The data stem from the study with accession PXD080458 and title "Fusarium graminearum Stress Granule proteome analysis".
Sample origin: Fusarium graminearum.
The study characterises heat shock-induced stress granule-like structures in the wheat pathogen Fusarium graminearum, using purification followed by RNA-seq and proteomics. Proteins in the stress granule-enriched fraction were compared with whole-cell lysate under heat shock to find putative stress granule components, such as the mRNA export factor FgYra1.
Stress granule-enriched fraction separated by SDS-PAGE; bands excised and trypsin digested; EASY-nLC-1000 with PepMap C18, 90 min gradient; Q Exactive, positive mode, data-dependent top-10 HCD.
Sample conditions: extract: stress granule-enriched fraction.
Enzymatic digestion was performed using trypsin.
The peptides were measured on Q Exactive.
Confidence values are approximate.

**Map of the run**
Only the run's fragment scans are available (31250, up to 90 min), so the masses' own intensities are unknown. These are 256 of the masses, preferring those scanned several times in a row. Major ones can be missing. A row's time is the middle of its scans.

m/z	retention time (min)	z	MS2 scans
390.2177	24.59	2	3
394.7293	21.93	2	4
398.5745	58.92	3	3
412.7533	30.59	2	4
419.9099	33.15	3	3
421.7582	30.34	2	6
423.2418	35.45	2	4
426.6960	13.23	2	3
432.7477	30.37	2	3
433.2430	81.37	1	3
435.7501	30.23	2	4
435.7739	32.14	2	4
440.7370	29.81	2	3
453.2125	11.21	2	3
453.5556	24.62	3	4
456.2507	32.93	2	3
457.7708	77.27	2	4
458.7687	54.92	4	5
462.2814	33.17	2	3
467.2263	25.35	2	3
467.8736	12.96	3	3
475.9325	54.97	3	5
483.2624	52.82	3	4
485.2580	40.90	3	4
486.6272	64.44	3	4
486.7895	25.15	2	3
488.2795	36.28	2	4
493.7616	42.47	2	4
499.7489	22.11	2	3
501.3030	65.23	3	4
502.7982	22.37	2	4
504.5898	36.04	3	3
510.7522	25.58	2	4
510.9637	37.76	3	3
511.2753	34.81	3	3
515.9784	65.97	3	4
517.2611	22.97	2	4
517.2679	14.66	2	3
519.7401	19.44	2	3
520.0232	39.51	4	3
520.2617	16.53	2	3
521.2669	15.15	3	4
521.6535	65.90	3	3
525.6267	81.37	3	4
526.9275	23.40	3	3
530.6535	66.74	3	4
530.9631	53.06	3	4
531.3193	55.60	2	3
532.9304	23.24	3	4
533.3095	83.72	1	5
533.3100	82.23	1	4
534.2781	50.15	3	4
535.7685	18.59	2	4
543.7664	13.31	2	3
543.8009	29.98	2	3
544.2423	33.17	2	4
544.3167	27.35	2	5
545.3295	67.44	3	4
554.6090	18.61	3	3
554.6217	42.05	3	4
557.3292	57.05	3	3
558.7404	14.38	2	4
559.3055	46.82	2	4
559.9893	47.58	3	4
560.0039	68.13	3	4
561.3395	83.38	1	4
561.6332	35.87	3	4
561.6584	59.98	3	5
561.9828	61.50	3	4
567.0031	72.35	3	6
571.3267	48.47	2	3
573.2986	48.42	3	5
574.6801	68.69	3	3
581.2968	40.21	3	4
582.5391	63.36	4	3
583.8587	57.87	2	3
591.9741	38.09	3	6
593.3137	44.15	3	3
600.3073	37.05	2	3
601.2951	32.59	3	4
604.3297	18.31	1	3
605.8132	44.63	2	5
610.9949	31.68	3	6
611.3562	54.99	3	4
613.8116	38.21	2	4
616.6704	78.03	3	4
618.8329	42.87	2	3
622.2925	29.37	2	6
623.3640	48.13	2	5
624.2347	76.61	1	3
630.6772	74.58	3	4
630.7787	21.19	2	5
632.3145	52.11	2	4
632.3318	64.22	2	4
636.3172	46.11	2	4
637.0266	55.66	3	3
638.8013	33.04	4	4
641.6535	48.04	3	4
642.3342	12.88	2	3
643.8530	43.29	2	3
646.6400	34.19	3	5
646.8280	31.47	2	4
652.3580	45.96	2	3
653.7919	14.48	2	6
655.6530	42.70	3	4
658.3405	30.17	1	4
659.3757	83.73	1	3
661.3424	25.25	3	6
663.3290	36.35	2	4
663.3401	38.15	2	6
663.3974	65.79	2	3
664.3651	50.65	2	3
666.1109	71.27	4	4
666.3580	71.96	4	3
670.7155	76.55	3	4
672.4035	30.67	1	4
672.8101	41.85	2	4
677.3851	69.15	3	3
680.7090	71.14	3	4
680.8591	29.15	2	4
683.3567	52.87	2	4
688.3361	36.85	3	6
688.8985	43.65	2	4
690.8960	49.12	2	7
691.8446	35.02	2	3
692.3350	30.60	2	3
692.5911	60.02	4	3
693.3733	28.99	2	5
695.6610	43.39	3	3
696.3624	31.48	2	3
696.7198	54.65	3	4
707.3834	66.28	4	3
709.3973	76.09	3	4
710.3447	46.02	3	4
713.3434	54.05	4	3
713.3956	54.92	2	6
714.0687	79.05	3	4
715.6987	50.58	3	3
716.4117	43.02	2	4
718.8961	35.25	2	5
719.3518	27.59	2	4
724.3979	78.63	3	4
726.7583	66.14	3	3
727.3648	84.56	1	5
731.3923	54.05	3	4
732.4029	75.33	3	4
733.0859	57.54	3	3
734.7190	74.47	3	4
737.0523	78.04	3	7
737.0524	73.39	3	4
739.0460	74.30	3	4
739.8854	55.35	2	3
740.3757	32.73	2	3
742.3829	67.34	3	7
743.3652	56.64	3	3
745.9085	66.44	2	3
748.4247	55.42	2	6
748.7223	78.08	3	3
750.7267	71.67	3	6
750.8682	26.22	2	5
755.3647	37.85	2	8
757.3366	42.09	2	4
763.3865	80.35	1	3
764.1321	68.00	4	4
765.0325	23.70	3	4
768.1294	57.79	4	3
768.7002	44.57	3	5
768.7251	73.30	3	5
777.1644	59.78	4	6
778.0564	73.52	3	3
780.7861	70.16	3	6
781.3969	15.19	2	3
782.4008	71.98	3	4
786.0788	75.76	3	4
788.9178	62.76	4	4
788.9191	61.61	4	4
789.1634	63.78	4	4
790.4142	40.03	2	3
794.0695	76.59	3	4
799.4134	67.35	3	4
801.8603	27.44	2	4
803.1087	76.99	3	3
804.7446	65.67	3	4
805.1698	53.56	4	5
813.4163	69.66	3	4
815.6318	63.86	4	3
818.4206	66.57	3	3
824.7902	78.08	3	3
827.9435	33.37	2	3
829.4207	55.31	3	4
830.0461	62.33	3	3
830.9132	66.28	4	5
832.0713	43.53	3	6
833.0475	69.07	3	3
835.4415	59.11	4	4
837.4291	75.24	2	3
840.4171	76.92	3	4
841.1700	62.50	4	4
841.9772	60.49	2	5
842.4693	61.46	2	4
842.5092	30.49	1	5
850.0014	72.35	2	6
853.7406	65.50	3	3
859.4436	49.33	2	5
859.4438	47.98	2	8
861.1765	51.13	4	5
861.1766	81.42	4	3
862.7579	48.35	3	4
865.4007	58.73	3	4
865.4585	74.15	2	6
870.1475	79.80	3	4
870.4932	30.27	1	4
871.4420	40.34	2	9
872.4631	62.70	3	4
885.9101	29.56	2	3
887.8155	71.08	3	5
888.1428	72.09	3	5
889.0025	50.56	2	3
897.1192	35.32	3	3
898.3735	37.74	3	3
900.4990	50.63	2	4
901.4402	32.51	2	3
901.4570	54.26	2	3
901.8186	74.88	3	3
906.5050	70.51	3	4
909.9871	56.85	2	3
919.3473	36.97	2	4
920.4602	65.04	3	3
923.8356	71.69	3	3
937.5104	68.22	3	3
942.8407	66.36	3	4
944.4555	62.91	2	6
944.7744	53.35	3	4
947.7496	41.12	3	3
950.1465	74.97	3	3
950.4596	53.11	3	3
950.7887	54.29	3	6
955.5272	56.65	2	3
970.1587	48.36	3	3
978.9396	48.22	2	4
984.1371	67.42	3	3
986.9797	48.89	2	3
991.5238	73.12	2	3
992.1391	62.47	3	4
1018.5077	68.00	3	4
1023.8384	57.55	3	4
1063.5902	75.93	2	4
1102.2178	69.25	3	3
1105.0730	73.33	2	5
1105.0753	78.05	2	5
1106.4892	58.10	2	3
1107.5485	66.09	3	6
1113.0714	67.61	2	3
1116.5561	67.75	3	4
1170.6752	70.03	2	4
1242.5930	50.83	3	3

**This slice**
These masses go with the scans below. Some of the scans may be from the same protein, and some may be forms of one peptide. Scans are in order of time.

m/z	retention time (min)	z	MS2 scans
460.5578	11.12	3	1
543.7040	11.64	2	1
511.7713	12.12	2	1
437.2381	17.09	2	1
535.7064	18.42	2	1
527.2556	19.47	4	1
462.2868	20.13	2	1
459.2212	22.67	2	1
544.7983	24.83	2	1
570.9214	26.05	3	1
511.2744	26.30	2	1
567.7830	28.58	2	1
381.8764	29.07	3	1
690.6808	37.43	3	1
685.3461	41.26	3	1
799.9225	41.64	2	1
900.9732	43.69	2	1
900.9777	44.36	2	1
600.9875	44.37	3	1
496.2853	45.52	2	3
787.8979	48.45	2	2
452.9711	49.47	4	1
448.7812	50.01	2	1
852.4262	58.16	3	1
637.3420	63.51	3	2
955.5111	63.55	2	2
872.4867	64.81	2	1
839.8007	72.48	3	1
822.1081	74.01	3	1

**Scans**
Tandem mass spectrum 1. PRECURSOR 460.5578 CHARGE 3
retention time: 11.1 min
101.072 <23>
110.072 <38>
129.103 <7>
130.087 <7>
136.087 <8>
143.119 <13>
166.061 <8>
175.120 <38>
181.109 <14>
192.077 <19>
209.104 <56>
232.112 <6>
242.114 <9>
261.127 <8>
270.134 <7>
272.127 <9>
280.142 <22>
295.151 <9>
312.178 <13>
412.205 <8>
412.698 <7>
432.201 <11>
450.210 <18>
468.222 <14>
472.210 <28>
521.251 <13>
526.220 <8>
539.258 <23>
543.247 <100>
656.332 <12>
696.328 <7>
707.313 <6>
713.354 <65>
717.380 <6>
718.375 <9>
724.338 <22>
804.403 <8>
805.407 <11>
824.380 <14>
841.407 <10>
Potential peptides:
#1 AHASTAQGIAC(+57.02)HR [99%]
Source protein: Endopolyphosphatase (FG01150.1, I1RC47, Gibberella zeae)
Identified fragments: {"y4": 543.247, "y6": 713.354, "b2": 209.104, "y1": 175.120, "imm H": 110.072, "y3": 472.210, "imm Q": 101.072, "b6": 539.258, "b8": 724.338, "b3": 280.142, "b5-H2O": 450.210, "a2": 181.109, "y7-NH3": 824.380, "b5": 468.222, "y2": 312.178, "b6-H2O": 521.251, "y5": 656.332, "y7": 841.407, "y4^2": 272.127, "y2-NH3": 295.151, "y4-NH3": 526.220, "b6-H2O^2": 261.127, "b6^2": 270.134, "y7-NH3^2": 412.698, "y6-NH3": 696.328, "b8-NH3": 707.313}

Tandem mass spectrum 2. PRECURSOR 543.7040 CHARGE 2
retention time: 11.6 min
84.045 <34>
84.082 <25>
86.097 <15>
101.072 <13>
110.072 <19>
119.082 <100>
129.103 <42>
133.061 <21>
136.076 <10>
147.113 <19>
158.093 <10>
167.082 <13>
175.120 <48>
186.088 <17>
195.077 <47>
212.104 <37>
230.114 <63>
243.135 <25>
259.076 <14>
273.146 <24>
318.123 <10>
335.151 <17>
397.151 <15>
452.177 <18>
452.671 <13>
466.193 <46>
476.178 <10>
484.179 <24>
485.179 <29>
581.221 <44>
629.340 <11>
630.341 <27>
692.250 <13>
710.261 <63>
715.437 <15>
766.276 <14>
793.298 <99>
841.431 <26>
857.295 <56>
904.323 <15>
Potential peptides:
#1 TQM(+15.99)EDMC(+57.02)R [99%]
Source protein: Enoyl reductase (ER) domain-containing protein (FUG_LOCUS323973, A0A2H3FW58, Gibberella zeae)
Identified fragments: {"y6-CH4SO": 793.298, "y5": 710.261, "b2": 230.114, "y6": 857.295, "y1": 175.120, "y3": 466.193, "y4": 581.221, "b2-H2O": 212.104, "imm E-H2O": 84.045, "y7-H2O^2": 484.179, "y2": 335.151, "imm Q": 101.072, "y5-H2O": 692.250, "y2-NH3": 318.123, "y1-NH3": 158.093}

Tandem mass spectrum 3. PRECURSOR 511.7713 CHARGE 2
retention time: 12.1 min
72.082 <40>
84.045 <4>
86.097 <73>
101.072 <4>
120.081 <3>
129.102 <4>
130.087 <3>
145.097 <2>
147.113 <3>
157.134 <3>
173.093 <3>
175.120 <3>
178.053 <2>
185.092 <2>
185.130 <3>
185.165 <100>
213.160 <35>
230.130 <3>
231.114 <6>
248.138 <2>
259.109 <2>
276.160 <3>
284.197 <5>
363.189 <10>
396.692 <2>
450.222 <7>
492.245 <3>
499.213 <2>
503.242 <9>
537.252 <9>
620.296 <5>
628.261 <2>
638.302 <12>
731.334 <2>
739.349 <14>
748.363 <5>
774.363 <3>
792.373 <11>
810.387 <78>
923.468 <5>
Potential peptides:
#1 VIATTSSSEK [99%]
Source protein: Enoyl reductase (ER) domain-containing protein (FUG_LOCUS323973, A0A2H3FW58, Gibberella zeae)
Identified fragments: {"a2": 185.165, "y8": 810.387, "imm L/I": 86.097, "imm V": 72.082, "b2": 213.160, "y7": 739.349, "y6": 638.302, "y8-H2O": 792.373, "y3": 363.189, "y5": 537.252, "y4": 450.222, "y6-H2O": 620.296, "b3": 284.197, "y9": 923.468, "imm E-H2O": 84.045, "y1-H2O": 129.102, "internal-IA": 185.130, "internal-IA-CO": 157.134, "y2": 276.160, "y1": 147.113, "y1-NH3": 130.087, "internal-AT": 173.093, "y8-H2O^2": 396.692, "internal-AT-CO": 145.097}

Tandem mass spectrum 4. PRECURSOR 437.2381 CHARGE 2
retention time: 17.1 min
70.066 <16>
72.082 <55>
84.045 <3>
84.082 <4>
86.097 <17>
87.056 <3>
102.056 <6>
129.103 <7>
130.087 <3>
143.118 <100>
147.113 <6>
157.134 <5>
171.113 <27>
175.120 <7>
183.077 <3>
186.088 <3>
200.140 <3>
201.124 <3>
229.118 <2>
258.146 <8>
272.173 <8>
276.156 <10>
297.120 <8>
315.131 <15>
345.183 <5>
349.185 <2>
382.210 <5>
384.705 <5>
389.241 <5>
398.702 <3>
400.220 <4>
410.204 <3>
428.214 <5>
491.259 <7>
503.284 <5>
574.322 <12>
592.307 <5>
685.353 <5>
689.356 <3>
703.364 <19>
Potential peptides:
#1 AVEANIEK [99%]
Source protein: Enoyl reductase (ER) domain-containing protein (FUG_LOCUS323973, A0A2H3FW58, Gibberella zeae)
Identified fragments: {"a2": 143.118, "imm V": 72.082, "b2": 171.113, "y6": 703.364, "imm L/I": 86.097, "internal-EAN": 315.131, "y5": 574.322, "y2": 276.156, "internal-EAN-H2O": 297.120, "y2-H2O": 258.146, "y1-H2O": 129.103, "y1": 147.113, "imm E": 102.056, "y3": 389.241, "internal-EANI": 428.214, "y6-H2O": 685.353, "y4": 503.284, "imm K-NH3": 84.082, "imm N": 87.056, "internal-VE-CO": 201.124, "internal-AN": 186.088, "imm E-H2O": 84.045, "y1-NH3": 130.087, "internal-VE": 229.118}

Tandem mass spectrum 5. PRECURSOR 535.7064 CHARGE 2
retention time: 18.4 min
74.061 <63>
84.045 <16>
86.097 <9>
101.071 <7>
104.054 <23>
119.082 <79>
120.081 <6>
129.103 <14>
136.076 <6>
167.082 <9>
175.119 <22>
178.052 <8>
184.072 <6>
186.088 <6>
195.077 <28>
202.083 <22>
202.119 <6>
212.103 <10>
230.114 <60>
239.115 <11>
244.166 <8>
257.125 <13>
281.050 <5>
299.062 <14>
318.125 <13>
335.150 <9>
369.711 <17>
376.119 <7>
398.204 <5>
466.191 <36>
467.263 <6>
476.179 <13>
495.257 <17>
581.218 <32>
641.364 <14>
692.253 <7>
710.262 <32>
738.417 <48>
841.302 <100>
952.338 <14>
Compared with scan 2, the neutral mass is about 16.00 Da lighter. The peaks in common include that scan's b2, y1, y2, y3, y4 and y5. Shifted by that mass: scan 2's y6 to 841.302.
Potential peptides:
#1 TQMEDMC(+57.02)R [99%]
Source protein: Enoyl reductase (ER) domain-containing protein (FUG_LOCUS323973, A0A2H3FW58, Gibberella zeae)
Identified fragments: {"y6": 841.302, "a1": 74.061, "b2": 230.114, "y3": 466.191, "y4": 581.218, "y5": 710.262, "imm M": 104.054, "y1": 175.119, "imm E-H2O": 84.045, "y7-NH3": 952.338, "y2-NH3": 318.125, "y7-H2O^2": 476.179, "b2-H2O": 212.103, "y2": 335.150, "internal-MED": 376.119, "y5-H2O": 692.253, "imm Q": 101.071, "a2": 202.119}

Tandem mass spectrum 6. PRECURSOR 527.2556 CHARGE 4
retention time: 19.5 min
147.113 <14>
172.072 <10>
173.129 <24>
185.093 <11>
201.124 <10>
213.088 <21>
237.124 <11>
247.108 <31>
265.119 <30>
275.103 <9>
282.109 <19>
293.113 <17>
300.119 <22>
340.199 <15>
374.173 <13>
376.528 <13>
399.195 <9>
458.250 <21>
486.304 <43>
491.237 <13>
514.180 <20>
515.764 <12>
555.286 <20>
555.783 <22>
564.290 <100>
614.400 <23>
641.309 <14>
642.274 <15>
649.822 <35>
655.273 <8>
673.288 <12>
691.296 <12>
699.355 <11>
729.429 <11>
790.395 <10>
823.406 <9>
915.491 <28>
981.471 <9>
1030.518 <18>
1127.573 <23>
Potential peptides: unknown
Several fragments fit a peptide of similar m/z: EYVNTTVGNPDGEDKPNKK, charge 4, m/z 527.01; its peaks: y1 147.113, b2 293.113, y4 486.304, y5 614.400, y6 729.429, y8 915.491, y9 1030.518, y10 1127.573

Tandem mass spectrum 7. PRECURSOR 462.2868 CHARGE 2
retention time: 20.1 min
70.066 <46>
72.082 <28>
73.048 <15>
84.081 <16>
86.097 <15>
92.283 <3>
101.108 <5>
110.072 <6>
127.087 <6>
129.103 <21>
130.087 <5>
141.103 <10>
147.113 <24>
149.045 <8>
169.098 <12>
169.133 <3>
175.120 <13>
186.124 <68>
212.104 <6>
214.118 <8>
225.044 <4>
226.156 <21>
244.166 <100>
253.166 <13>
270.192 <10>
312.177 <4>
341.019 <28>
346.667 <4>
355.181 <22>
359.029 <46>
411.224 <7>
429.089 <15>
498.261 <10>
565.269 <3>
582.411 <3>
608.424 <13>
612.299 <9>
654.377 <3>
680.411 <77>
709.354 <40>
Potential peptides:
#1 LRPVVDPK [45%]
Source protein: Enoyl reductase (ER) domain-containing protein (FUG_LOCUS323973, A0A2H3FW58, Gibberella zeae), if the peptide is right
Identified fragments: {"y2": 244.166, "b6": 680.411, "imm P": 70.066, "imm V": 72.082, "y1": 147.113, "y1-H2O": 129.103, "y2-H2O": 226.156, "imm K-NH3": 84.081, "imm L/I": 86.097, "b2-NH3": 253.166, "b2": 270.192, "internal-PVVD": 411.224, "y1-NH3": 130.087, "imm K": 101.108, "y6": 654.377}

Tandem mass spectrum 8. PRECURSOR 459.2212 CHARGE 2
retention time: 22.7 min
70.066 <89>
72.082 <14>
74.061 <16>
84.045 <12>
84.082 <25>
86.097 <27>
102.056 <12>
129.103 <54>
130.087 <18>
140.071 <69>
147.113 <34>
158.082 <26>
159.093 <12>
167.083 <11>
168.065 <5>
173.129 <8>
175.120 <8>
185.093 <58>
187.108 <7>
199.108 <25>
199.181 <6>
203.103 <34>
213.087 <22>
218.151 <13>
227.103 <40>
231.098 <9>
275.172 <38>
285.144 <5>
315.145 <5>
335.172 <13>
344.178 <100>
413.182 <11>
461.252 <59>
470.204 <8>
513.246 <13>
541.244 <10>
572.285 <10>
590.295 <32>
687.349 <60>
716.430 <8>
Potential peptides:
#1 ETPEWGAK [99%]
Source protein: Enoyl reductase (ER) domain-containing protein (FUG_LOCUS323973, A0A2H3FW58, Gibberella zeae)
Identified fragments: {"y6^2": 344.178, "imm P": 70.066, "y6": 687.349, "y4": 461.252, "y1-H2O": 129.103, "internal-PE": 227.103, "y3": 275.172, "y1": 147.113, "a2": 203.103, "y5": 590.295, "internal-TP": 199.108, "imm K-NH3": 84.082, "b2-H2O": 213.087, "y1-NH3": 130.087, "imm T": 74.061, "y6-H2O^2": 335.172, "y2": 218.151, "imm E-H2O": 84.045, "imm W": 159.093, "a1": 102.056, "internal-PEW": 413.182, "y5-H2O": 572.285, "internal-PEWGA": 541.244, "b2": 231.098, "internal-PEWG": 470.204, "internal-WGA": 315.145}

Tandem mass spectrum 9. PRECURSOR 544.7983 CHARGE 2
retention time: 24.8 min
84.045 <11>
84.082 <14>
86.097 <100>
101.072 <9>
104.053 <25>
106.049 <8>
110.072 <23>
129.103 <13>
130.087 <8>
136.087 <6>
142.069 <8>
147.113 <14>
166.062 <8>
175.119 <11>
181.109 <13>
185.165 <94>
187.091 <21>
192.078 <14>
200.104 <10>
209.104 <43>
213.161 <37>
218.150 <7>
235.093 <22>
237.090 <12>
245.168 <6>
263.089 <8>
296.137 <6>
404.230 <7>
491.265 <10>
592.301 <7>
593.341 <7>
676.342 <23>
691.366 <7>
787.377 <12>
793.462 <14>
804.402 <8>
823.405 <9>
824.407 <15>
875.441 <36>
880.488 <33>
Potential peptides:
#1 VIAQGQSWAK isolated at M+1 [90%]
Identified fragments: {"imm L/I": 86.097, "a2": 185.165, "b2": 213.161, "y8": 875.441, "y6": 676.342, "imm K-NH3": 84.082, "y1": 147.113, "y1-H2O": 129.103, "y7-NH3": 787.377, "imm Q-NH3": 84.045, "internal-AQ": 200.104, "y4": 491.265, "imm Q": 101.072, "y7": 804.402, "y1-NH3": 130.087, "y3": 404.230, "y2": 218.150}

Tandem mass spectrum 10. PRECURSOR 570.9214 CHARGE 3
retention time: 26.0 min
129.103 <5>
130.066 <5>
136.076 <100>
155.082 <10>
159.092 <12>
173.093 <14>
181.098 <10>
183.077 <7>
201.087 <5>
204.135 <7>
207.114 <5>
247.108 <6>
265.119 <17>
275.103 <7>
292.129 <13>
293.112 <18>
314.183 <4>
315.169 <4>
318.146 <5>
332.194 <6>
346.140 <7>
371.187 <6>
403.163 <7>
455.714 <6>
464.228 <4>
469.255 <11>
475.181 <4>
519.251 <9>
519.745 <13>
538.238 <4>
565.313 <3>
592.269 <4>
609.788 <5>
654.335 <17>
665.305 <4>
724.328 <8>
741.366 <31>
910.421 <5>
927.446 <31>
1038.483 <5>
Potential peptides:
#1 EAYEYQWSGQHQGK [99%]
Source protein: Enoyl reductase (ER) domain-containing protein (FUG_LOCUS323973, A0A2H3FW58, Gibberella zeae)
Identified fragments: {"imm Y": 136.076, "y7": 741.366, "y8": 927.446, "internal-YE": 293.112, "internal-YE-CO": 265.119, "y6": 654.335, "a2": 173.093, "y9-NH3^2": 519.745, "internal-YQ": 292.129, "imm W": 159.092, "y4": 469.255, "y9-H2O^2": 519.251, "b2-H2O": 183.077, "y2": 204.135, "internal-YE-H2O": 275.103, "b3-H2O": 346.140, "y8-NH3^2": 455.714, "y7^2": 371.187, "y3": 332.194, "y10^2": 609.788, "y1-H2O": 129.103, "y8-NH3": 910.421, "b2": 201.087, "y9-NH3": 1038.483, "y3-NH3": 315.169, "y8^2": 464.228, "b4-H2O": 475.181, "y3-H2O": 314.183, "y11-H2O^2": 665.305}

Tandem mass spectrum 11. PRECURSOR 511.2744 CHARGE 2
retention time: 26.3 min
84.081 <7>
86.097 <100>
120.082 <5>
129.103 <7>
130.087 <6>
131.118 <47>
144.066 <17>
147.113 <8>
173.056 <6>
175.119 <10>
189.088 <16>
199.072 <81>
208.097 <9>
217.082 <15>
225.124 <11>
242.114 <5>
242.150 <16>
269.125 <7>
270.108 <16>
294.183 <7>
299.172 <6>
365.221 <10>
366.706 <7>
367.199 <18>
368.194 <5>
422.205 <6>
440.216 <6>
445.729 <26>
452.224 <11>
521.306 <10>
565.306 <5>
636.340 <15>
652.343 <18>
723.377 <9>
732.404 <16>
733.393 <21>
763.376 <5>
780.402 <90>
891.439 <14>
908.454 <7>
Potential peptides:
#1 LQGASLNYR [99%]
Source protein: Enoyl reductase (ER) domain-containing protein (FUG_LOCUS323973, A0A2H3FW58, Gibberella zeae)
Identified fragments: {"imm L/I": 86.097, "y7": 780.402, "y8-H2O^2": 445.729, "y5": 652.343, "b2": 242.150, "y8-NH3": 891.439, "b2-NH3": 225.124, "y3": 452.224, "y1": 175.119, "y6": 723.377, "y8": 908.454, "b5-NH3": 440.216, "b3": 299.172, "y4": 565.306, "y7-NH3": 763.376}

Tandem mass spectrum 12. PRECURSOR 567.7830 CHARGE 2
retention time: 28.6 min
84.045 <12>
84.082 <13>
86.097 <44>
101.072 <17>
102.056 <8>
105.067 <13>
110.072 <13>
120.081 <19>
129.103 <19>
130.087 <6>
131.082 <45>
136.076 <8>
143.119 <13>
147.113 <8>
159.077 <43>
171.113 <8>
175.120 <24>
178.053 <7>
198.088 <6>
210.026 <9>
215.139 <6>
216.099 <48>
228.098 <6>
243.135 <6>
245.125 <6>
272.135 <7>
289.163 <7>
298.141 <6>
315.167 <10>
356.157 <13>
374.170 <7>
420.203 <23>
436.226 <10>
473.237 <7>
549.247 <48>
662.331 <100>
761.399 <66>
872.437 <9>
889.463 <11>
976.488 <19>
Potential peptides:
#1 SASQVLEMNR [99%]
Source protein: Endopolyphosphatase (FG01150.1, I1RC47, Gibberella zeae)
Identified fragments: {"y5": 662.331, "y6": 761.399, "internal-SQ": 216.099, "y4": 549.247, "a2": 131.082, "imm L/I": 86.097, "b2": 159.077, "y1": 175.120, "y3": 420.203, "y8": 976.488, "imm Q": 101.072, "b4-H2O": 356.157, "imm E-H2O": 84.045, "y7": 889.463, "internal-SQV": 315.167, "y7-H2O^2": 436.226, "y7-NH3": 872.437, "imm E": 102.056, "b4": 374.170, "y2": 289.163, "y2-NH3": 272.135, "b5": 473.237, "internal-LE-CO": 215.139, "internal-SQ-H2O": 198.088, "b3-H2O": 228.098, "internal-LE": 243.135}

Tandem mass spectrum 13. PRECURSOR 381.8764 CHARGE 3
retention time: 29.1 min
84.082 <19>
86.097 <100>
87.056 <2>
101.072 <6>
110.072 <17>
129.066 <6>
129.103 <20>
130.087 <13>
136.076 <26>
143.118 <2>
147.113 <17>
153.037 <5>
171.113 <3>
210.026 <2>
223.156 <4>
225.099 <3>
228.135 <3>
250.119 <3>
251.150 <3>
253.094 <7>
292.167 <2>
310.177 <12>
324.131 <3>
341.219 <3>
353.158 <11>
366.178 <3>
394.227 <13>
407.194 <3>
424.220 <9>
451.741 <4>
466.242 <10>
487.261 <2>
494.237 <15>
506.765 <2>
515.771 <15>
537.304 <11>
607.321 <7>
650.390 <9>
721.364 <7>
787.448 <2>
Potential peptides:
#1 LGADHIINYK [99%]
Source protein: Enoyl reductase (ER) domain-containing protein (FUG_LOCUS323973, A0A2H3FW58, Gibberella zeae)
Identified fragments: {"imm L/I": 86.097, "imm Y": 136.076, "y1-H2O": 129.103, "imm K-NH3": 84.082, "y1": 147.113, "imm H": 110.072, "y9^2": 515.771, "b5": 494.237, "y6^2": 394.227, "y1-NH3": 130.087, "y2": 310.177, "y4": 537.304, "a5": 466.242, "y5": 650.390, "y3": 424.220, "internal-DH": 253.094, "b6": 607.321, "internal-GA-CO": 101.072, "internal-GA": 129.066, "y7^2": 451.741, "internal-HI-CO": 223.156, "internal-ADH": 324.131, "internal-IN": 228.135, "internal-HI": 251.150, "internal-DHI": 366.178, "y3-NH3": 407.194, "internal-IIN": 341.219, "internal-DH-CO": 225.099, "b2": 171.113, "y6": 787.448, "a2": 143.118, "y9-H2O^2": 506.765, "imm N": 87.056, "y2-H2O": 292.167, "y8^2": 487.261}

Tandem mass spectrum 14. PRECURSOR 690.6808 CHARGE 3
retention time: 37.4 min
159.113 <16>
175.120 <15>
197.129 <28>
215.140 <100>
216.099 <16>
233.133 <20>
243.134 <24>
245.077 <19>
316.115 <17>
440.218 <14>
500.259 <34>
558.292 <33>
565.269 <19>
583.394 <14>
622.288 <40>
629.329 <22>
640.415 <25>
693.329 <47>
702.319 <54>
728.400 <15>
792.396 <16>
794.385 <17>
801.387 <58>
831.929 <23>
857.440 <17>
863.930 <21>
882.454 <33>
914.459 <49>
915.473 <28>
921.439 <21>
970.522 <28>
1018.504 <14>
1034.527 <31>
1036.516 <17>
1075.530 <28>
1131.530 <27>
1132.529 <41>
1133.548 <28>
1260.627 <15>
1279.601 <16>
Potential peptides:
#1 ELTGGAGVDHVIEVAGPSSM(+15.99)K [90%]
Source protein: Enoyl reductase (ER) domain-containing protein (FUG_LOCUS323973, A0A2H3FW58, Gibberella zeae)
Identified fragments: {"a2": 215.140, "y19^2": 914.459, "y7": 693.329, "y6": 622.288, "y19-CH4SO^2": 882.454, "y11-H2O^2": 558.292, "y10": 1034.527, "y10-CH4SO": 970.522, "b2": 243.134, "y18-CH4SO^2": 831.929, "y7-CH4SO": 629.329, "y18^2": 863.930, "y9": 921.439, "y5": 565.269, "b11": 1036.516, "y9-CH4SO": 857.440, "internal-TGG": 216.099, "y8": 792.396, "b13-H2O": 1260.627, "y8-CH4SO": 728.400, "b5-H2O": 440.218, "b11-H2O": 1018.504}
Probably co-isolated: VSDEAATNFGC(+57.02)IVSDSHTR, charge 3, m/z 689.31; its peaks: y1 175.120, y4 500.259, y6 702.319, y7 801.387, y10 1131.530

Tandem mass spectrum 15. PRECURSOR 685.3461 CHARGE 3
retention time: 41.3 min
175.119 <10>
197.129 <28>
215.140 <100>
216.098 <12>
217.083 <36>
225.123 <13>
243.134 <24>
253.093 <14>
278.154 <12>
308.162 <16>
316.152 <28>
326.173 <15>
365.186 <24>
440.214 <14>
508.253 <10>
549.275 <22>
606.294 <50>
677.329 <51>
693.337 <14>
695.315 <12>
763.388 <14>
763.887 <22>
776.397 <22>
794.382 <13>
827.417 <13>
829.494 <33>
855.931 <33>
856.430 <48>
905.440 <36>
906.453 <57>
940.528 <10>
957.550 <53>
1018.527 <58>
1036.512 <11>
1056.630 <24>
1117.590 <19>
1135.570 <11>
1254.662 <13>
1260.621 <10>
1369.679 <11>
Relative to scan 14, this peptide measures about 16.00 Da lighter. Recurring here: that scan's b2 and b11. Moved by the same mass: that scan's y5 to 549.275, y6 to 606.294, y7 to 677.329, y8 to 776.397, y9 to 905.440.
Potential peptides:
#1 ELTGGAGVDHVIEVAGPSSMK [99%]
Source protein: Enoyl reductase (ER) domain-containing protein (FUG_LOCUS323973, A0A2H3FW58, Gibberella zeae)
Identified fragments: {"a2": 215.140, "y10": 1018.527, "y19^2": 906.453, "y7": 677.329, "y6": 606.294, "y18^2 isotope": 856.430, "y9": 905.440, "y18^2": 855.931, "b2": 243.134, "y3": 365.186, "y8": 776.397, "y5": 549.275, "y15^2 isotope": 763.887, "y11": 1117.590, "b3-H2O": 326.173, "internal-DH": 253.093, "y15^2": 763.388, "b5-H2O": 440.214, "y12": 1254.662, "b2-H2O": 225.123, "y17^2": 827.417, "internal-TGG": 216.098, "y2": 278.154, "y13": 1369.679, "b11": 1036.512, "b13-H2O": 1260.621}

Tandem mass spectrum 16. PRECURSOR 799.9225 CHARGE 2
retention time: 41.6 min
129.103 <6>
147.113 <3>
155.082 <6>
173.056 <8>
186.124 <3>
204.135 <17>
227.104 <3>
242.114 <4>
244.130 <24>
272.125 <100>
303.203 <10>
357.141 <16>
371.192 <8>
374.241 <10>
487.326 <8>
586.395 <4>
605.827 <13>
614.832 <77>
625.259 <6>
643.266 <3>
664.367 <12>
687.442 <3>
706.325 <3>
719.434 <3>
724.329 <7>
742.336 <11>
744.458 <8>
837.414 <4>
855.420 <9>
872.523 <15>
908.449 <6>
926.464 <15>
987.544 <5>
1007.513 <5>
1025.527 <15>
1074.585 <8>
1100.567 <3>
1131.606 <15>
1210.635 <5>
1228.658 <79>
Potential peptides:
#1 DGVVPGSDGAGTVLAVGK [99%]
Source protein: Enoyl reductase (ER) domain-containing protein (FUG_LOCUS323973, A0A2H3FW58, Gibberella zeae)
Identified fragments: {"b3": 272.125, "y14": 1228.658, "y14^2": 614.832, "a3": 244.130, "y2": 204.135, "internal-PGSD": 357.141, "y13": 1131.606, "y10": 872.523, "y14-H2O^2": 605.827, "y15^2": 664.367, "y3": 303.203, "y4": 374.241, "y12": 1074.585, "y5": 487.326, "b4": 371.192, "y8": 744.458, "b2": 173.056, "internal-PG": 155.082, "y1-H2O": 129.103, "y11": 987.544, "y14-H2O": 1210.635, "internal-PGS": 242.114, "y6": 586.395, "y1": 147.113, "y2-H2O": 186.124, "y7": 687.442}

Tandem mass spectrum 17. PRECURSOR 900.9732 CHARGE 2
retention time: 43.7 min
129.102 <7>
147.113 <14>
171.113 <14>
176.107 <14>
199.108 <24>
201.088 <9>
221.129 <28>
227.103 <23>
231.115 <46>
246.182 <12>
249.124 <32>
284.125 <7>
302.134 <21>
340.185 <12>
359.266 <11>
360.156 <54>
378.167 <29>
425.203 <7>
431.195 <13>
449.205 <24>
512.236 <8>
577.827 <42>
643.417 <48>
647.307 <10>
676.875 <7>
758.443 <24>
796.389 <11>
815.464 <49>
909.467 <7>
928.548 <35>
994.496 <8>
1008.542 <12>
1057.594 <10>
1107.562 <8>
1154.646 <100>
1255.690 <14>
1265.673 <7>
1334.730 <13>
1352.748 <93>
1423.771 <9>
Potential peptides:
#1 FTEAPTPELGDGQVLVK [99%]
Source protein: Enoyl reductase (ER) domain-containing protein (FUG_LOCUS323973, A0A2H3FW58, Gibberella zeae)
Identified fragments: {"y11": 1154.646, "y13": 1352.748, "b3-H2O": 360.156, "y8": 815.464, "y6": 643.417, "b2-H2O": 231.115, "y11^2": 577.827, "y9": 928.548, "b2": 249.124, "b3": 378.167, "a2": 221.129, "y7": 758.443, "internal-PT": 199.108, "b4": 449.205, "internal-PE": 227.103, "internal-TEA": 302.134, "y1": 147.113, "internal-LG": 171.113, "y12": 1255.690, "b4-H2O": 431.195, "y13-H2O": 1334.730, "y2": 246.182, "internal-PEL": 340.185, "y3": 359.266, "y10": 1057.594, "b6": 647.307, "internal-EA": 201.088, "internal-PELGD": 512.236, "internal-PTPE": 425.203, "internal-TEA-H2O": 284.125, "y1-H2O": 129.102, "y13^2": 676.875}

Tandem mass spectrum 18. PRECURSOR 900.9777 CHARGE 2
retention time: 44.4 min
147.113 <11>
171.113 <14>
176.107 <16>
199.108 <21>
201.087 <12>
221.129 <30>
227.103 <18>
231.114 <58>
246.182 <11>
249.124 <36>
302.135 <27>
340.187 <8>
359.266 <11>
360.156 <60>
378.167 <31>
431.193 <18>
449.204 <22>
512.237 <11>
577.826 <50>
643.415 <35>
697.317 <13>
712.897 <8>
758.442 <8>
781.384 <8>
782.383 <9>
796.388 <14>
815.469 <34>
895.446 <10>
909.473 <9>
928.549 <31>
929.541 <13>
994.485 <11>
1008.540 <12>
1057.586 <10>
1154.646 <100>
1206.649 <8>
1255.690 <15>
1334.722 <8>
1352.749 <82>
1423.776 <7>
The same precursor as scan 17. Recurring here: scan 17's y7, y8, y9, y10, y11, y11^2, y12 and y13.
Potential peptides:
#1 FTEAPTPELGDGQVLVK [90%]
Source protein: Enoyl reductase (ER) domain-containing protein (FUG_LOCUS323973, A0A2H3FW58, Gibberella zeae)
Identified fragments: {"y11": 1154.646, "y13": 1352.749, "b3-H2O": 360.156, "b2-H2O": 231.114, "y11^2": 577.826, "b2": 249.124, "y6": 643.415, "y8": 815.469, "b3": 378.167, "y9": 928.549, "a2": 221.129, "internal-TEA": 302.135, "b4": 449.204, "internal-PT": 199.108, "b4-H2O": 431.193, "internal-PE": 227.103, "y12": 1255.690, "internal-LG": 171.113, "internal-EA": 201.087, "y3": 359.266, "internal-PELGD": 512.237, "y2": 246.182, "y1": 147.113, "y10": 1057.586, "y7": 758.442, "internal-PEL": 340.187, "y14": 1423.776}

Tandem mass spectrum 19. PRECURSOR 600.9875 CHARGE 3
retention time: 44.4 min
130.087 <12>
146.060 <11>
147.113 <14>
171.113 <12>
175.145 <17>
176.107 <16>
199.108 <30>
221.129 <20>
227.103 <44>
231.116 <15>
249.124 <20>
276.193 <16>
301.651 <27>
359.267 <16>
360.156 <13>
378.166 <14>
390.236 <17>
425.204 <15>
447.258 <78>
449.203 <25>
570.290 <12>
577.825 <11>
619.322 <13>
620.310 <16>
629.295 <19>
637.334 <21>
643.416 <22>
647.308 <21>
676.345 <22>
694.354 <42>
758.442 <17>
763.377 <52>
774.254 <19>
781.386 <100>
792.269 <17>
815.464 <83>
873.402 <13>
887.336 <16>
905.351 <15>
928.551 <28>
Same neutral mass as scan 18, at another charge and at about the same time. Recurring here: scan 18's b4, y1, y3, y6, y7, y8, y9 and y11^2.
Potential peptides:
#1 FTEAPTPELGDGQVLVK [90%]
Source protein: Enoyl reductase (ER) domain-containing protein (FUG_LOCUS323973, A0A2H3FW58, Gibberella zeae)
Identified fragments: {"y8": 815.464, "y9": 928.551, "b4": 449.203, "y6": 643.416, "b6": 647.308, "b2": 249.124, "a2": 221.129, "b6-H2O": 629.295, "y7": 758.442, "y3": 359.267, "internal-PTPE": 425.204, "b2-H2O": 231.116, "y1": 147.113, "b3": 378.166, "b8": 873.402, "b3-H2O": 360.156, "y1-NH3": 130.087, "y11^2": 577.825}

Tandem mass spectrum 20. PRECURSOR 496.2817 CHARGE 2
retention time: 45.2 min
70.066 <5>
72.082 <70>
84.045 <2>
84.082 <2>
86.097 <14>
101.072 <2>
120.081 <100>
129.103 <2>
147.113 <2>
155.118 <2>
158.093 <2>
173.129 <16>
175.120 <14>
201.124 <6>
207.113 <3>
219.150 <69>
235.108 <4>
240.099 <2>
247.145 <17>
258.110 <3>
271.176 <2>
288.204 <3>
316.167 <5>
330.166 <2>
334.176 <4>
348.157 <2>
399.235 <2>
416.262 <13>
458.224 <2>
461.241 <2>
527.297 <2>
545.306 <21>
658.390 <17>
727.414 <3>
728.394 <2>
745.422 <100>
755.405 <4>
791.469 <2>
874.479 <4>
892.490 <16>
Potential peptides:
#1 VFSLEQLR [99%]
Source protein: Enoyl reductase (ER) domain-containing protein (FUG_LOCUS323973, A0A2H3FW58, Gibberella zeae)
Identified fragments: {"imm F": 120.081, "y6": 745.422, "imm V": 72.082, "a2": 219.150, "y4": 545.306, "y5": 658.390, "b2": 247.145, "internal-SL-CO": 173.129, "y7": 892.490, "y1": 175.120, "imm L/I": 86.097, "y3": 416.262, "internal-SL": 201.124, "b3-H2O": 316.167, "internal-FS": 235.108, "b3": 334.176, "y7-H2O": 874.479, "internal-EQ": 258.110, "internal-FS-CO": 207.113, "y2": 288.204, "y6-H2O": 727.414, "y3-NH3": 399.235, "y6-NH3": 728.394, "y2-NH3": 271.176, "imm Q": 101.072, "internal-SLEQ": 458.224, "y4-H2O": 527.297, "internal-SLE": 330.166, "internal-EQ-H2O": 240.099, "imm E-H2O": 84.045, "y1-NH3": 158.093}

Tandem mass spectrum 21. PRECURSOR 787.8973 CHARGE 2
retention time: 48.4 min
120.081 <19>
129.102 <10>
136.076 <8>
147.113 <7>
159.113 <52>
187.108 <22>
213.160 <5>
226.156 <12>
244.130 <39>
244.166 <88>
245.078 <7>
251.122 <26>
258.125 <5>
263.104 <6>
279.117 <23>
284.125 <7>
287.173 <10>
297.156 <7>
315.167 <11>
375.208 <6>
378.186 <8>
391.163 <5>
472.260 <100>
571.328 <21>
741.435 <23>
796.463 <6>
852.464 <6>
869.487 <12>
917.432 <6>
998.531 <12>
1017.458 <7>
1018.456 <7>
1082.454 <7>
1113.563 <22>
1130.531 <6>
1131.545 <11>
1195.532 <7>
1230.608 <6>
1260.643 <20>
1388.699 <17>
Potential peptides:
#1 SVGAFDEQGLVPMPK [99%]
Source protein: Enoyl reductase (ER) domain-containing protein (FUG_LOCUS323973, A0A2H3FW58, Gibberella zeae)
Identified fragments: {"y4": 472.260, "y2": 244.166, "a2": 159.113, "b3": 244.130, "y7": 741.435, "b2": 187.108, "y10": 1113.563, "y5": 571.328, "y11": 1260.643, "imm F": 120.081, "y13": 1388.699, "y8": 869.487, "y2-H2O": 226.156, "y9": 998.531, "b4": 315.167, "y1-H2O": 129.102, "a4": 287.173, "internal-DE": 245.078, "b4-H2O": 297.156, "y1": 147.113, "y3": 375.208, "internal-FD": 263.104, "y8-NH3": 852.464, "internal-GAFD": 391.163, "internal-LV": 213.160}

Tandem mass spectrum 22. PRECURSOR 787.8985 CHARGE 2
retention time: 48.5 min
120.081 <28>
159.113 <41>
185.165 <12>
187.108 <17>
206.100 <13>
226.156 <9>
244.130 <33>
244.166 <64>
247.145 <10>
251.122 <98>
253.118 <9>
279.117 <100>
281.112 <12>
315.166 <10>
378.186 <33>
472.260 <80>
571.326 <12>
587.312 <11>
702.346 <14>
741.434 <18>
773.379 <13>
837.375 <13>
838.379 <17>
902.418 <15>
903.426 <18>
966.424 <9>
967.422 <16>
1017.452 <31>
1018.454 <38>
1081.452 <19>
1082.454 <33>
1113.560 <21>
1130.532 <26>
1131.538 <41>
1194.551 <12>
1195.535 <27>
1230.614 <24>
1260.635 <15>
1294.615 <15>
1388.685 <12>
Same precursor as scan 21 and at about the same time. The peaks in common include that scan's b4, y2, y4, y5, y7, y10, y11 and y13.
Potential peptides:
#1 SVGAFDEQGLVPMPK [99%]
Source protein: Enoyl reductase (ER) domain-containing protein (FUG_LOCUS323973, A0A2H3FW58, Gibberella zeae)
Identified fragments: {"y4": 472.260, "y2": 244.166, "a2": 159.113, "b3": 244.130, "imm F": 120.081, "y10": 1113.560, "y7": 741.434, "b2": 187.108, "y11": 1260.635, "y13": 1388.685, "y5": 571.326, "b4": 315.166, "y2-H2O": 226.156}
Probably co-isolated: MFVLDEADEM(+15.99)LSR, charge 2, m/z 786.36; its peaks: b2 279.117, b3 378.186, y7 837.375, y8 966.424, y9 1081.452

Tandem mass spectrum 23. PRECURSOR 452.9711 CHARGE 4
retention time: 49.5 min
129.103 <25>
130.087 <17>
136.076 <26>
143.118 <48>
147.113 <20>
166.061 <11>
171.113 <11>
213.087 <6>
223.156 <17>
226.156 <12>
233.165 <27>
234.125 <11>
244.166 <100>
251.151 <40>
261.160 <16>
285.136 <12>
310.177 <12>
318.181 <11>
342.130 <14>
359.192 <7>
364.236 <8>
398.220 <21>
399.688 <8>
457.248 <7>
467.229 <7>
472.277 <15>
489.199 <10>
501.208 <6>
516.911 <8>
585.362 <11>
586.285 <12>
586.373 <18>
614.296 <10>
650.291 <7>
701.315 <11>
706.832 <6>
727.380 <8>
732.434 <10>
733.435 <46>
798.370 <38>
Potential peptides:
#1 FLHITDFHPDEFYK [99%]
Source protein: Endopolyphosphatase (FG01150.1, I1RC47, Gibberella zeae)
Identified fragments: {"y6": 798.370, "a2": 233.165, "imm Y": 136.076, "y1-H2O": 129.103, "b3": 398.220, "y1": 147.113, "y1-NH3": 130.087, "b2": 261.160, "internal-PDE": 342.130, "y4": 586.285, "y4-NH3^2": 285.136, "y2": 310.177, "y5": 701.315, "internal-PDEF": 489.199, "b6": 727.380, "y12^3": 516.911, "y6^2": 399.688, "internal-LHI": 364.236, "internal-HITD": 467.229, "y3": 457.248, "internal-TDFH": 501.208}

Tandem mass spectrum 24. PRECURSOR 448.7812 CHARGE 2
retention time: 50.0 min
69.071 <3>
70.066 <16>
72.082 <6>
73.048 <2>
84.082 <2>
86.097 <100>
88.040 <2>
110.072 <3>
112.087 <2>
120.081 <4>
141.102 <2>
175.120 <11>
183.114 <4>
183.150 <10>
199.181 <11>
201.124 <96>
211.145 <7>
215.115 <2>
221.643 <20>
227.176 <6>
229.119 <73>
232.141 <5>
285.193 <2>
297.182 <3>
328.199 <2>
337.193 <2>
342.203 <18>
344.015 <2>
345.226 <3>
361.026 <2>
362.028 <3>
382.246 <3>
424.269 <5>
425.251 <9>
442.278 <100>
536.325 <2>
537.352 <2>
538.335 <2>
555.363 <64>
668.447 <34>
Potential peptides:
#1 DLILPIGR [99%]
Source protein: Enoyl reductase (ER) domain-containing protein (FUG_LOCUS323973, A0A2H3FW58, Gibberella zeae)
Identified fragments: {"imm L/I": 86.097, "y4": 442.278, "a2": 201.124, "b2": 229.119, "y5": 555.363, "y6": 668.447, "y4^2": 221.643, "b3": 342.203, "imm P": 70.066, "internal-LI-CO": 199.181, "y1": 175.120, "internal-LP-CO": 183.150, "y4-NH3": 425.251, "internal-LP": 211.145, "internal-LI": 227.176, "y4-H2O": 424.269, "y2": 232.141, "y3": 345.226, "a1": 88.040, "y5-NH3": 538.335, "y2-NH3": 215.115, "imm R-NH3": 112.087, "y3-NH3": 328.199}

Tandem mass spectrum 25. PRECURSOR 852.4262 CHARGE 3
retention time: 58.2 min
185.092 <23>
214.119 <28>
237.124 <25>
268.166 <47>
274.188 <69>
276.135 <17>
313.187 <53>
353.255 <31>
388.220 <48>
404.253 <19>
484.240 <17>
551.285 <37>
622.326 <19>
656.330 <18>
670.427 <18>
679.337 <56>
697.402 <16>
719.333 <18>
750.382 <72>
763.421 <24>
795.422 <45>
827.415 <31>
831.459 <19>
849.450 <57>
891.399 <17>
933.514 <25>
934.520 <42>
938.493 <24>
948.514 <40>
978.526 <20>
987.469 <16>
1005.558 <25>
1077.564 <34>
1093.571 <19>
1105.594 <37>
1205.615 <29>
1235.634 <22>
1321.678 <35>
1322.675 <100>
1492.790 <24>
Potential peptides:
#1 VVNVSSSVGC(+57.02)ITFQEVVAGAYGPSK [90%]
Source protein: Uncharacterized protein (FUG_LOCUS145401, A0A4E9DEH8, Gibberella zeae)
Identified fragments: {"y8": 750.382, "y9": 849.450, "y7": 679.337, "b3": 313.187, "y4": 388.220, "y10": 948.514, "y5": 551.285, "y11": 1077.564, "y12": 1205.615, "y6": 622.326, "b7-NH3": 656.330}
Probably co-isolated: IESNFQIPSLSDEDFEAVQSVAK, charge 3, m/z 851.75; its peaks: y4 404.253, b6 719.333, y8 831.459, y9 978.526

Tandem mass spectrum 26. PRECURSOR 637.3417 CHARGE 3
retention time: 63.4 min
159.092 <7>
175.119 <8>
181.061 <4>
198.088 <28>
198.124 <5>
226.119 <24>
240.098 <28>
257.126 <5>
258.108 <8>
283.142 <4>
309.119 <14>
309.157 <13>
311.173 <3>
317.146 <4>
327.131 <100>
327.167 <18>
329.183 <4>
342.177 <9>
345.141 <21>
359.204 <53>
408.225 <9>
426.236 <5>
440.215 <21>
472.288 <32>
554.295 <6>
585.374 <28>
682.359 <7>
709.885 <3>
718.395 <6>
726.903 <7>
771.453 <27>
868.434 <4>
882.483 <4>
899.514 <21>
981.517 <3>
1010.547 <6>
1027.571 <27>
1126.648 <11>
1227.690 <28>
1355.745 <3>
Potential peptides:
#1 (+42.01)-SQSIPQTVQQWIIPSR [99%]
Source protein: Enoyl reductase (ER) domain-containing protein (FUG_LOCUS323973, A0A2H3FW58, Gibberella zeae)
Identified fragments: {"b3-H2O": 327.131, "y3": 359.204, "y4": 472.288, "y10": 1227.690, "b2-H2O": 240.098, "y5": 585.374, "y6": 771.453, "y8": 1027.571, "internal-PQ": 226.119, "b4-H2O": 440.215, "y7": 899.514, "b3": 345.141, "internal-PQT": 327.167, "internal-PQT-H2O": 309.157, "y9": 1126.648, "y3-NH3": 342.177, "y1": 175.119, "b2": 258.108, "imm W": 159.092, "y12^2": 726.903, "y12-NH3^2": 718.395, "internal-PQTVQ": 554.295, "y8-NH3": 1010.547, "internal-PQ-CO": 198.124, "internal-QQ": 257.126, "internal-QSIP": 426.236, "y7-NH3": 882.483, "a3": 317.146, "internal-QSI": 329.183, "internal-QSI-H2O": 311.173, "y11": 1355.745}

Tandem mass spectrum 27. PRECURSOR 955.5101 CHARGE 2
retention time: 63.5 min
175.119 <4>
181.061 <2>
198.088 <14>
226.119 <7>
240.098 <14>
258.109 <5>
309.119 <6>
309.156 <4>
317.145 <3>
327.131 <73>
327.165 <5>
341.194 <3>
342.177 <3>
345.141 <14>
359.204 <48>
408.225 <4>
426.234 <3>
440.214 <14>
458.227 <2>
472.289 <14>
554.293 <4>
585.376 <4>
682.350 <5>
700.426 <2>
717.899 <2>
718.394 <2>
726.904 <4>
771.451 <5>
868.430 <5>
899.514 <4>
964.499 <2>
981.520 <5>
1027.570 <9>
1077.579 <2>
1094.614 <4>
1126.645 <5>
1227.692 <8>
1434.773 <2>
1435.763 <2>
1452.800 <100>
Same neutral mass as scan 26, at another charge and at about the same time. Shared peaks include scan 26's y4, y5, y6, y7, y8, y9, y10 and y12^2.
Potential peptides:
#1 (+42.01)-SQSIPQTVQQWIIPSR [99%]
Source protein: Enoyl reductase (ER) domain-containing protein (FUG_LOCUS323973, A0A2H3FW58, Gibberella zeae)
Identified fragments: {"y12": 1452.800, "b3-H2O": 327.131, "y3": 359.204, "b3": 345.141, "b4-H2O": 440.214, "y4": 472.289, "b2-H2O": 240.098, "y8": 1027.570, "y10": 1227.692, "internal-PQ": 226.119, "y6": 771.451, "internal-PQTVQQ": 682.350, "b2": 258.109, "y9": 1126.645, "internal-PQT": 327.165, "y1": 175.119, "internal-PQTVQ": 554.293, "y7": 899.514, "y5": 585.376, "y12^2": 726.904, "internal-PQT-H2O": 309.156, "y3-NH3": 342.177, "a3": 317.145, "internal-QSIP": 426.234, "y3-H2O": 341.194, "y12-NH3^2": 718.394, "y12-NH3": 1435.763, "y12-H2O^2": 717.899, "b4": 458.227}

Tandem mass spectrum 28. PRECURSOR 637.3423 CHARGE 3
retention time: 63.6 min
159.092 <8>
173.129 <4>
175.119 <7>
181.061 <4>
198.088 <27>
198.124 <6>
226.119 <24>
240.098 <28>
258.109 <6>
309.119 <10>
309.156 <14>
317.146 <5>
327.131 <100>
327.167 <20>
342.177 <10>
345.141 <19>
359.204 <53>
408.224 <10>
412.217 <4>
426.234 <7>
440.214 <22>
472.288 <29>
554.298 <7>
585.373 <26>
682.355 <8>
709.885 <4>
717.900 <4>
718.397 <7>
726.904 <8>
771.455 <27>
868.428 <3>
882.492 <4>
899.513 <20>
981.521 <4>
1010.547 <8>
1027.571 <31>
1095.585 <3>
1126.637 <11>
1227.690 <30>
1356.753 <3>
The same neutral mass as scan 27, in a different charge state and at about the same time. The peaks in common include that scan's y4, y5, y6, y7, y8, y9, y10 and y12^2.
Potential peptides:
#1 (+42.01)-SQSIPQTVQQWIIPSR [99%]
Source protein: Enoyl reductase (ER) domain-containing protein (FUG_LOCUS323973, A0A2H3FW58, Gibberella zeae)
Identified fragments: {"b3-H2O": 327.131, "y3": 359.204, "y8": 1027.571, "y10": 1227.690, "y4": 472.288, "b2-H2O": 240.098, "y6": 771.455, "y5": 585.373, "internal-PQ": 226.119, "b4-H2O": 440.214, "y7": 899.513, "internal-PQT": 327.167, "b3": 345.141, "internal-PQT-H2O": 309.156, "y9": 1126.637, "y3-NH3": 342.177, "y8-NH3": 1010.547, "y12^2": 726.904, "imm W": 159.092, "internal-PQTVQQ": 682.355, "internal-QSIP": 426.234, "internal-PQTVQ": 554.298, "y1": 175.119, "y12-NH3^2": 718.397, "b2": 258.109, "internal-PQ-CO": 198.124, "a3": 317.146, "y7-NH3": 882.492, "y12-H2O^2": 717.900}

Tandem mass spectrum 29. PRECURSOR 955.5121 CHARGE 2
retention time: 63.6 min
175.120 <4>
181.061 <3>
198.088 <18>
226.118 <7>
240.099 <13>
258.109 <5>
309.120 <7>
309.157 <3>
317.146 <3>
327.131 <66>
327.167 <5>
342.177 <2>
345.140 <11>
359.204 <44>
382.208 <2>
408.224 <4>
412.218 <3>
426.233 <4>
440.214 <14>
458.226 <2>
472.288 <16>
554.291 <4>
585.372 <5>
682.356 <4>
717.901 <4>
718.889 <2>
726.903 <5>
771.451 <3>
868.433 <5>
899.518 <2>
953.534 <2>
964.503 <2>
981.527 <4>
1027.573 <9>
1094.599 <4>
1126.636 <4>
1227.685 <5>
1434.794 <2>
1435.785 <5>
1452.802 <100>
Same precursor as scan 27 and at about the same time. Shared peaks include scan 27's y5, y6, y7, y8, y9, y10, y12 and y12^2.
Potential peptides:
#1 (+42.01)-SQSIPQTVQQWIIPSR [99%]
Source protein: Enoyl reductase (ER) domain-containing protein (FUG_LOCUS323973, A0A2H3FW58, Gibberella zeae)
Identified fragments: {"y12": 1452.802, "b3-H2O": 327.131, "y3": 359.204, "y4": 472.288, "b4-H2O": 440.214, "b2-H2O": 240.099, "b3": 345.140, "y8": 1027.573, "internal-PQ": 226.118, "y10": 1227.685, "internal-PQT": 327.167, "y12^2": 726.903, "b2": 258.109, "y12-NH3": 1435.785, "y5": 585.372, "y12-H2O^2": 717.901, "y1": 175.120, "y9": 1126.636, "internal-PQTVQQ": 682.356, "internal-PQTVQ": 554.291, "internal-QSIP": 426.233, "internal-PQT-H2O": 309.157, "y6": 771.451, "a3": 317.146, "y7": 899.518, "y3-NH3": 342.177, "b4": 458.226, "y12-H2O": 1434.794}

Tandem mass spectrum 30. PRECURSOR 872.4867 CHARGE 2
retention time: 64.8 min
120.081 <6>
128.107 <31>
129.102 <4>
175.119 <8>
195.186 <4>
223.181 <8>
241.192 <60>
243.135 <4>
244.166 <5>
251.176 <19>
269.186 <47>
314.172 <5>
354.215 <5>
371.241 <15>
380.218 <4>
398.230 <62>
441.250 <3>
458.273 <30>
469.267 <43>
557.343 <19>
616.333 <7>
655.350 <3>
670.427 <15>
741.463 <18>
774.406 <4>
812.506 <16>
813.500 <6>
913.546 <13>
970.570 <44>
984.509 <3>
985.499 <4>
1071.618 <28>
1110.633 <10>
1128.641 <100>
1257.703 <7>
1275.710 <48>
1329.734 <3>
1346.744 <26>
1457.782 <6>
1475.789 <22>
Potential peptides: unknown

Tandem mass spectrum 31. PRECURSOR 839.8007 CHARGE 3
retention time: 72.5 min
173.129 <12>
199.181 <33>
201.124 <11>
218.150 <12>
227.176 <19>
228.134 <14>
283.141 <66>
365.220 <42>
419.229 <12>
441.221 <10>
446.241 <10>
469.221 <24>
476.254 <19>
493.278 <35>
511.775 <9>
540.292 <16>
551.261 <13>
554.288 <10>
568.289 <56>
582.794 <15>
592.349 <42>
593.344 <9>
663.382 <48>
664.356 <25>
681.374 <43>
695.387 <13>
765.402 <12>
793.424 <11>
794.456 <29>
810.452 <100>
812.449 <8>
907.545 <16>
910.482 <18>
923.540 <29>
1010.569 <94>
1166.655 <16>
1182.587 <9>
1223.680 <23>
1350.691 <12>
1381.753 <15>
Potential peptides:
#1 LLPGQWVLTQGTGGVSIFAVQFAK [99%]
Source protein: Enoyl reductase (ER) domain-containing protein (FUG_LOCUS323973, A0A2H3FW58, Gibberella zeae)
Identified fragments: {"y7": 810.452, "y9": 1010.569, "internal-PGQ": 283.141, "internal-PGQWV": 568.289, "y6": 663.382, "internal-PGQWVL": 681.374, "y3": 365.220, "y5": 592.349, "y4": 493.278, "a2": 199.181, "y8": 923.540, "b7": 794.456, "internal-PGQW": 469.221, "y12": 1223.680, "b2": 227.176, "y4-NH3": 476.254, "b8": 907.545, "y11": 1166.655, "y14": 1381.753, "internal-VQ": 228.134, "b6": 695.387, "internal-SIFA": 419.229, "y2": 218.150, "y7-NH3": 793.424, "y2-NH3": 201.124, "internal-FAVQ": 446.241}

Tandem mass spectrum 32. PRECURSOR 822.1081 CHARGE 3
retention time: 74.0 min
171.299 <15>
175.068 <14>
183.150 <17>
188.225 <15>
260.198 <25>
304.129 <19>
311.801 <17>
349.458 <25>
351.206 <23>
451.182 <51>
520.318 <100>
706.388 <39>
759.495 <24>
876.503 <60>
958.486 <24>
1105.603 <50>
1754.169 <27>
Potential peptides:
#1 SSFEINTIGPLTVTQGLWPYLK [90%]
Source protein: Uncharacterized protein (FUG_LOCUS145401, A0A4E9DEH8, Gibberella zeae)
Identified fragments: {"y4": 520.318, "y7": 876.503, "b4": 451.182, "y9": 1105.603, "y5": 706.388, "y2": 260.198, "b3-H2O": 304.129, "b2": 175.068}

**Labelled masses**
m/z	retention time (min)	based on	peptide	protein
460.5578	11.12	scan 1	AHASTAQGIAC(+57.02)HR	Endopolyphosphatase (I1RC47)
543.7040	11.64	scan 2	TQM(+15.99)EDMC(+57.02)R	Enoyl reductase (ER) domain-containing protein (A0A2H3FW58)
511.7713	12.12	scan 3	VIATTSSSEK	Enoyl reductase (ER) domain-containing protein (A0A2H3FW58)
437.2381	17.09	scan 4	AVEANIEK	Enoyl reductase (ER) domain-containing protein (A0A2H3FW58)
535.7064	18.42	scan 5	TQMEDMC(+57.02)R	Enoyl reductase (ER) domain-containing protein (A0A2H3FW58)
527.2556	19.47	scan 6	unlabelled	-
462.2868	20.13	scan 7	LRPVVDPK (only a guess)	Enoyl reductase (ER) domain-containing protein (A0A2H3FW58), if the peptide is right
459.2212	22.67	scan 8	ETPEWGAK	Enoyl reductase (ER) domain-containing protein (A0A2H3FW58)
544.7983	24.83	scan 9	VIAQGQSWAK isolated at M+1	-
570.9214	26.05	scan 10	EAYEYQWSGQHQGK	Enoyl reductase (ER) domain-containing protein (A0A2H3FW58)
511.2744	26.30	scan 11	LQGASLNYR	Enoyl reductase (ER) domain-containing protein (A0A2H3FW58)
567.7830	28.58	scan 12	SASQVLEMNR	Endopolyphosphatase (I1RC47)
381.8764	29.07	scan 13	LGADHIINYK	Enoyl reductase (ER) domain-containing protein (A0A2H3FW58)
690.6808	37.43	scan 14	ELTGGAGVDHVIEVAGPSSM(+15.99)K	Enoyl reductase (ER) domain-containing protein (A0A2H3FW58)
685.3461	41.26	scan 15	ELTGGAGVDHVIEVAGPSSMK	Enoyl reductase (ER) domain-containing protein (A0A2H3FW58)
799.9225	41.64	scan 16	DGVVPGSDGAGTVLAVGK	Enoyl reductase (ER) domain-containing protein (A0A2H3FW58)
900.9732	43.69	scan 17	FTEAPTPELGDGQVLVK	Enoyl reductase (ER) domain-containing protein (A0A2H3FW58)
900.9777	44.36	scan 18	FTEAPTPELGDGQVLVK	Enoyl reductase (ER) domain-containing protein (A0A2H3FW58)
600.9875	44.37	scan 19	FTEAPTPELGDGQVLVK	Enoyl reductase (ER) domain-containing protein (A0A2H3FW58)
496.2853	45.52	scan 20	VFSLEQLR	Enoyl reductase (ER) domain-containing protein (A0A2H3FW58)
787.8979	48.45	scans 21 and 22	SVGAFDEQGLVPMPK	Enoyl reductase (ER) domain-containing protein (A0A2H3FW58)
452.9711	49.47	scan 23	FLHITDFHPDEFYK	Endopolyphosphatase (I1RC47)
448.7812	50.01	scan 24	DLILPIGR	Enoyl reductase (ER) domain-containing protein (A0A2H3FW58)
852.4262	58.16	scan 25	VVNVSSSVGC(+57.02)ITFQEVVAGAYGPSK	Uncharacterized protein (A0A4E9DEH8)
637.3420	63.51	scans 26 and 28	(+42.01)-SQSIPQTVQQWIIPSR	Enoyl reductase (ER) domain-containing protein (A0A2H3FW58)
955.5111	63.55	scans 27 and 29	(+42.01)-SQSIPQTVQQWIIPSR	Enoyl reductase (ER) domain-containing protein (A0A2H3FW58)
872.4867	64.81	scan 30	unlabelled	-
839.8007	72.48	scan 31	LLPGQWVLTQGTGGVSIFAVQFAK	Enoyl reductase (ER) domain-containing protein (A0A2H3FW58)
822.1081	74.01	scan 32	SSFEINTIGPLTVTQGLWPYLK	Uncharacterized protein (A0A4E9DEH8)

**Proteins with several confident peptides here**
- Scans 1, 12 and 23: 3 peptides of Endopolyphosphatase (FG01150.1, I1RC47, Gibberella zeae). These scans cover residues 59-85 and 143-152 of its 723 residues.
- Scans 2, 3, 4, 5, 8, 10, 11, 13, 14, 15, 16, 17, 18, 19, 20, 21, 22, 24, 26, 27, 28, 29 and 31: 15 peptides of Enoyl reductase (ER) domain-containing protein (FUG_LOCUS323973, A0A2H3FW58, Gibberella zeae). These scans cover residues 2-17, 27-60, 67-84, 127-141, 170-193, 199-208, 215-232, 235-255, 302-317 and 326-347 of its 353 residues. Scan 7 may belong here too.
- Scans 25 and 32: 2 peptides of Uncharacterized protein (FUG_LOCUS145401, A0A4E9DEH8, Gibberella zeae). These scans cover residues 116-137 and 144-168 of its 310 residues.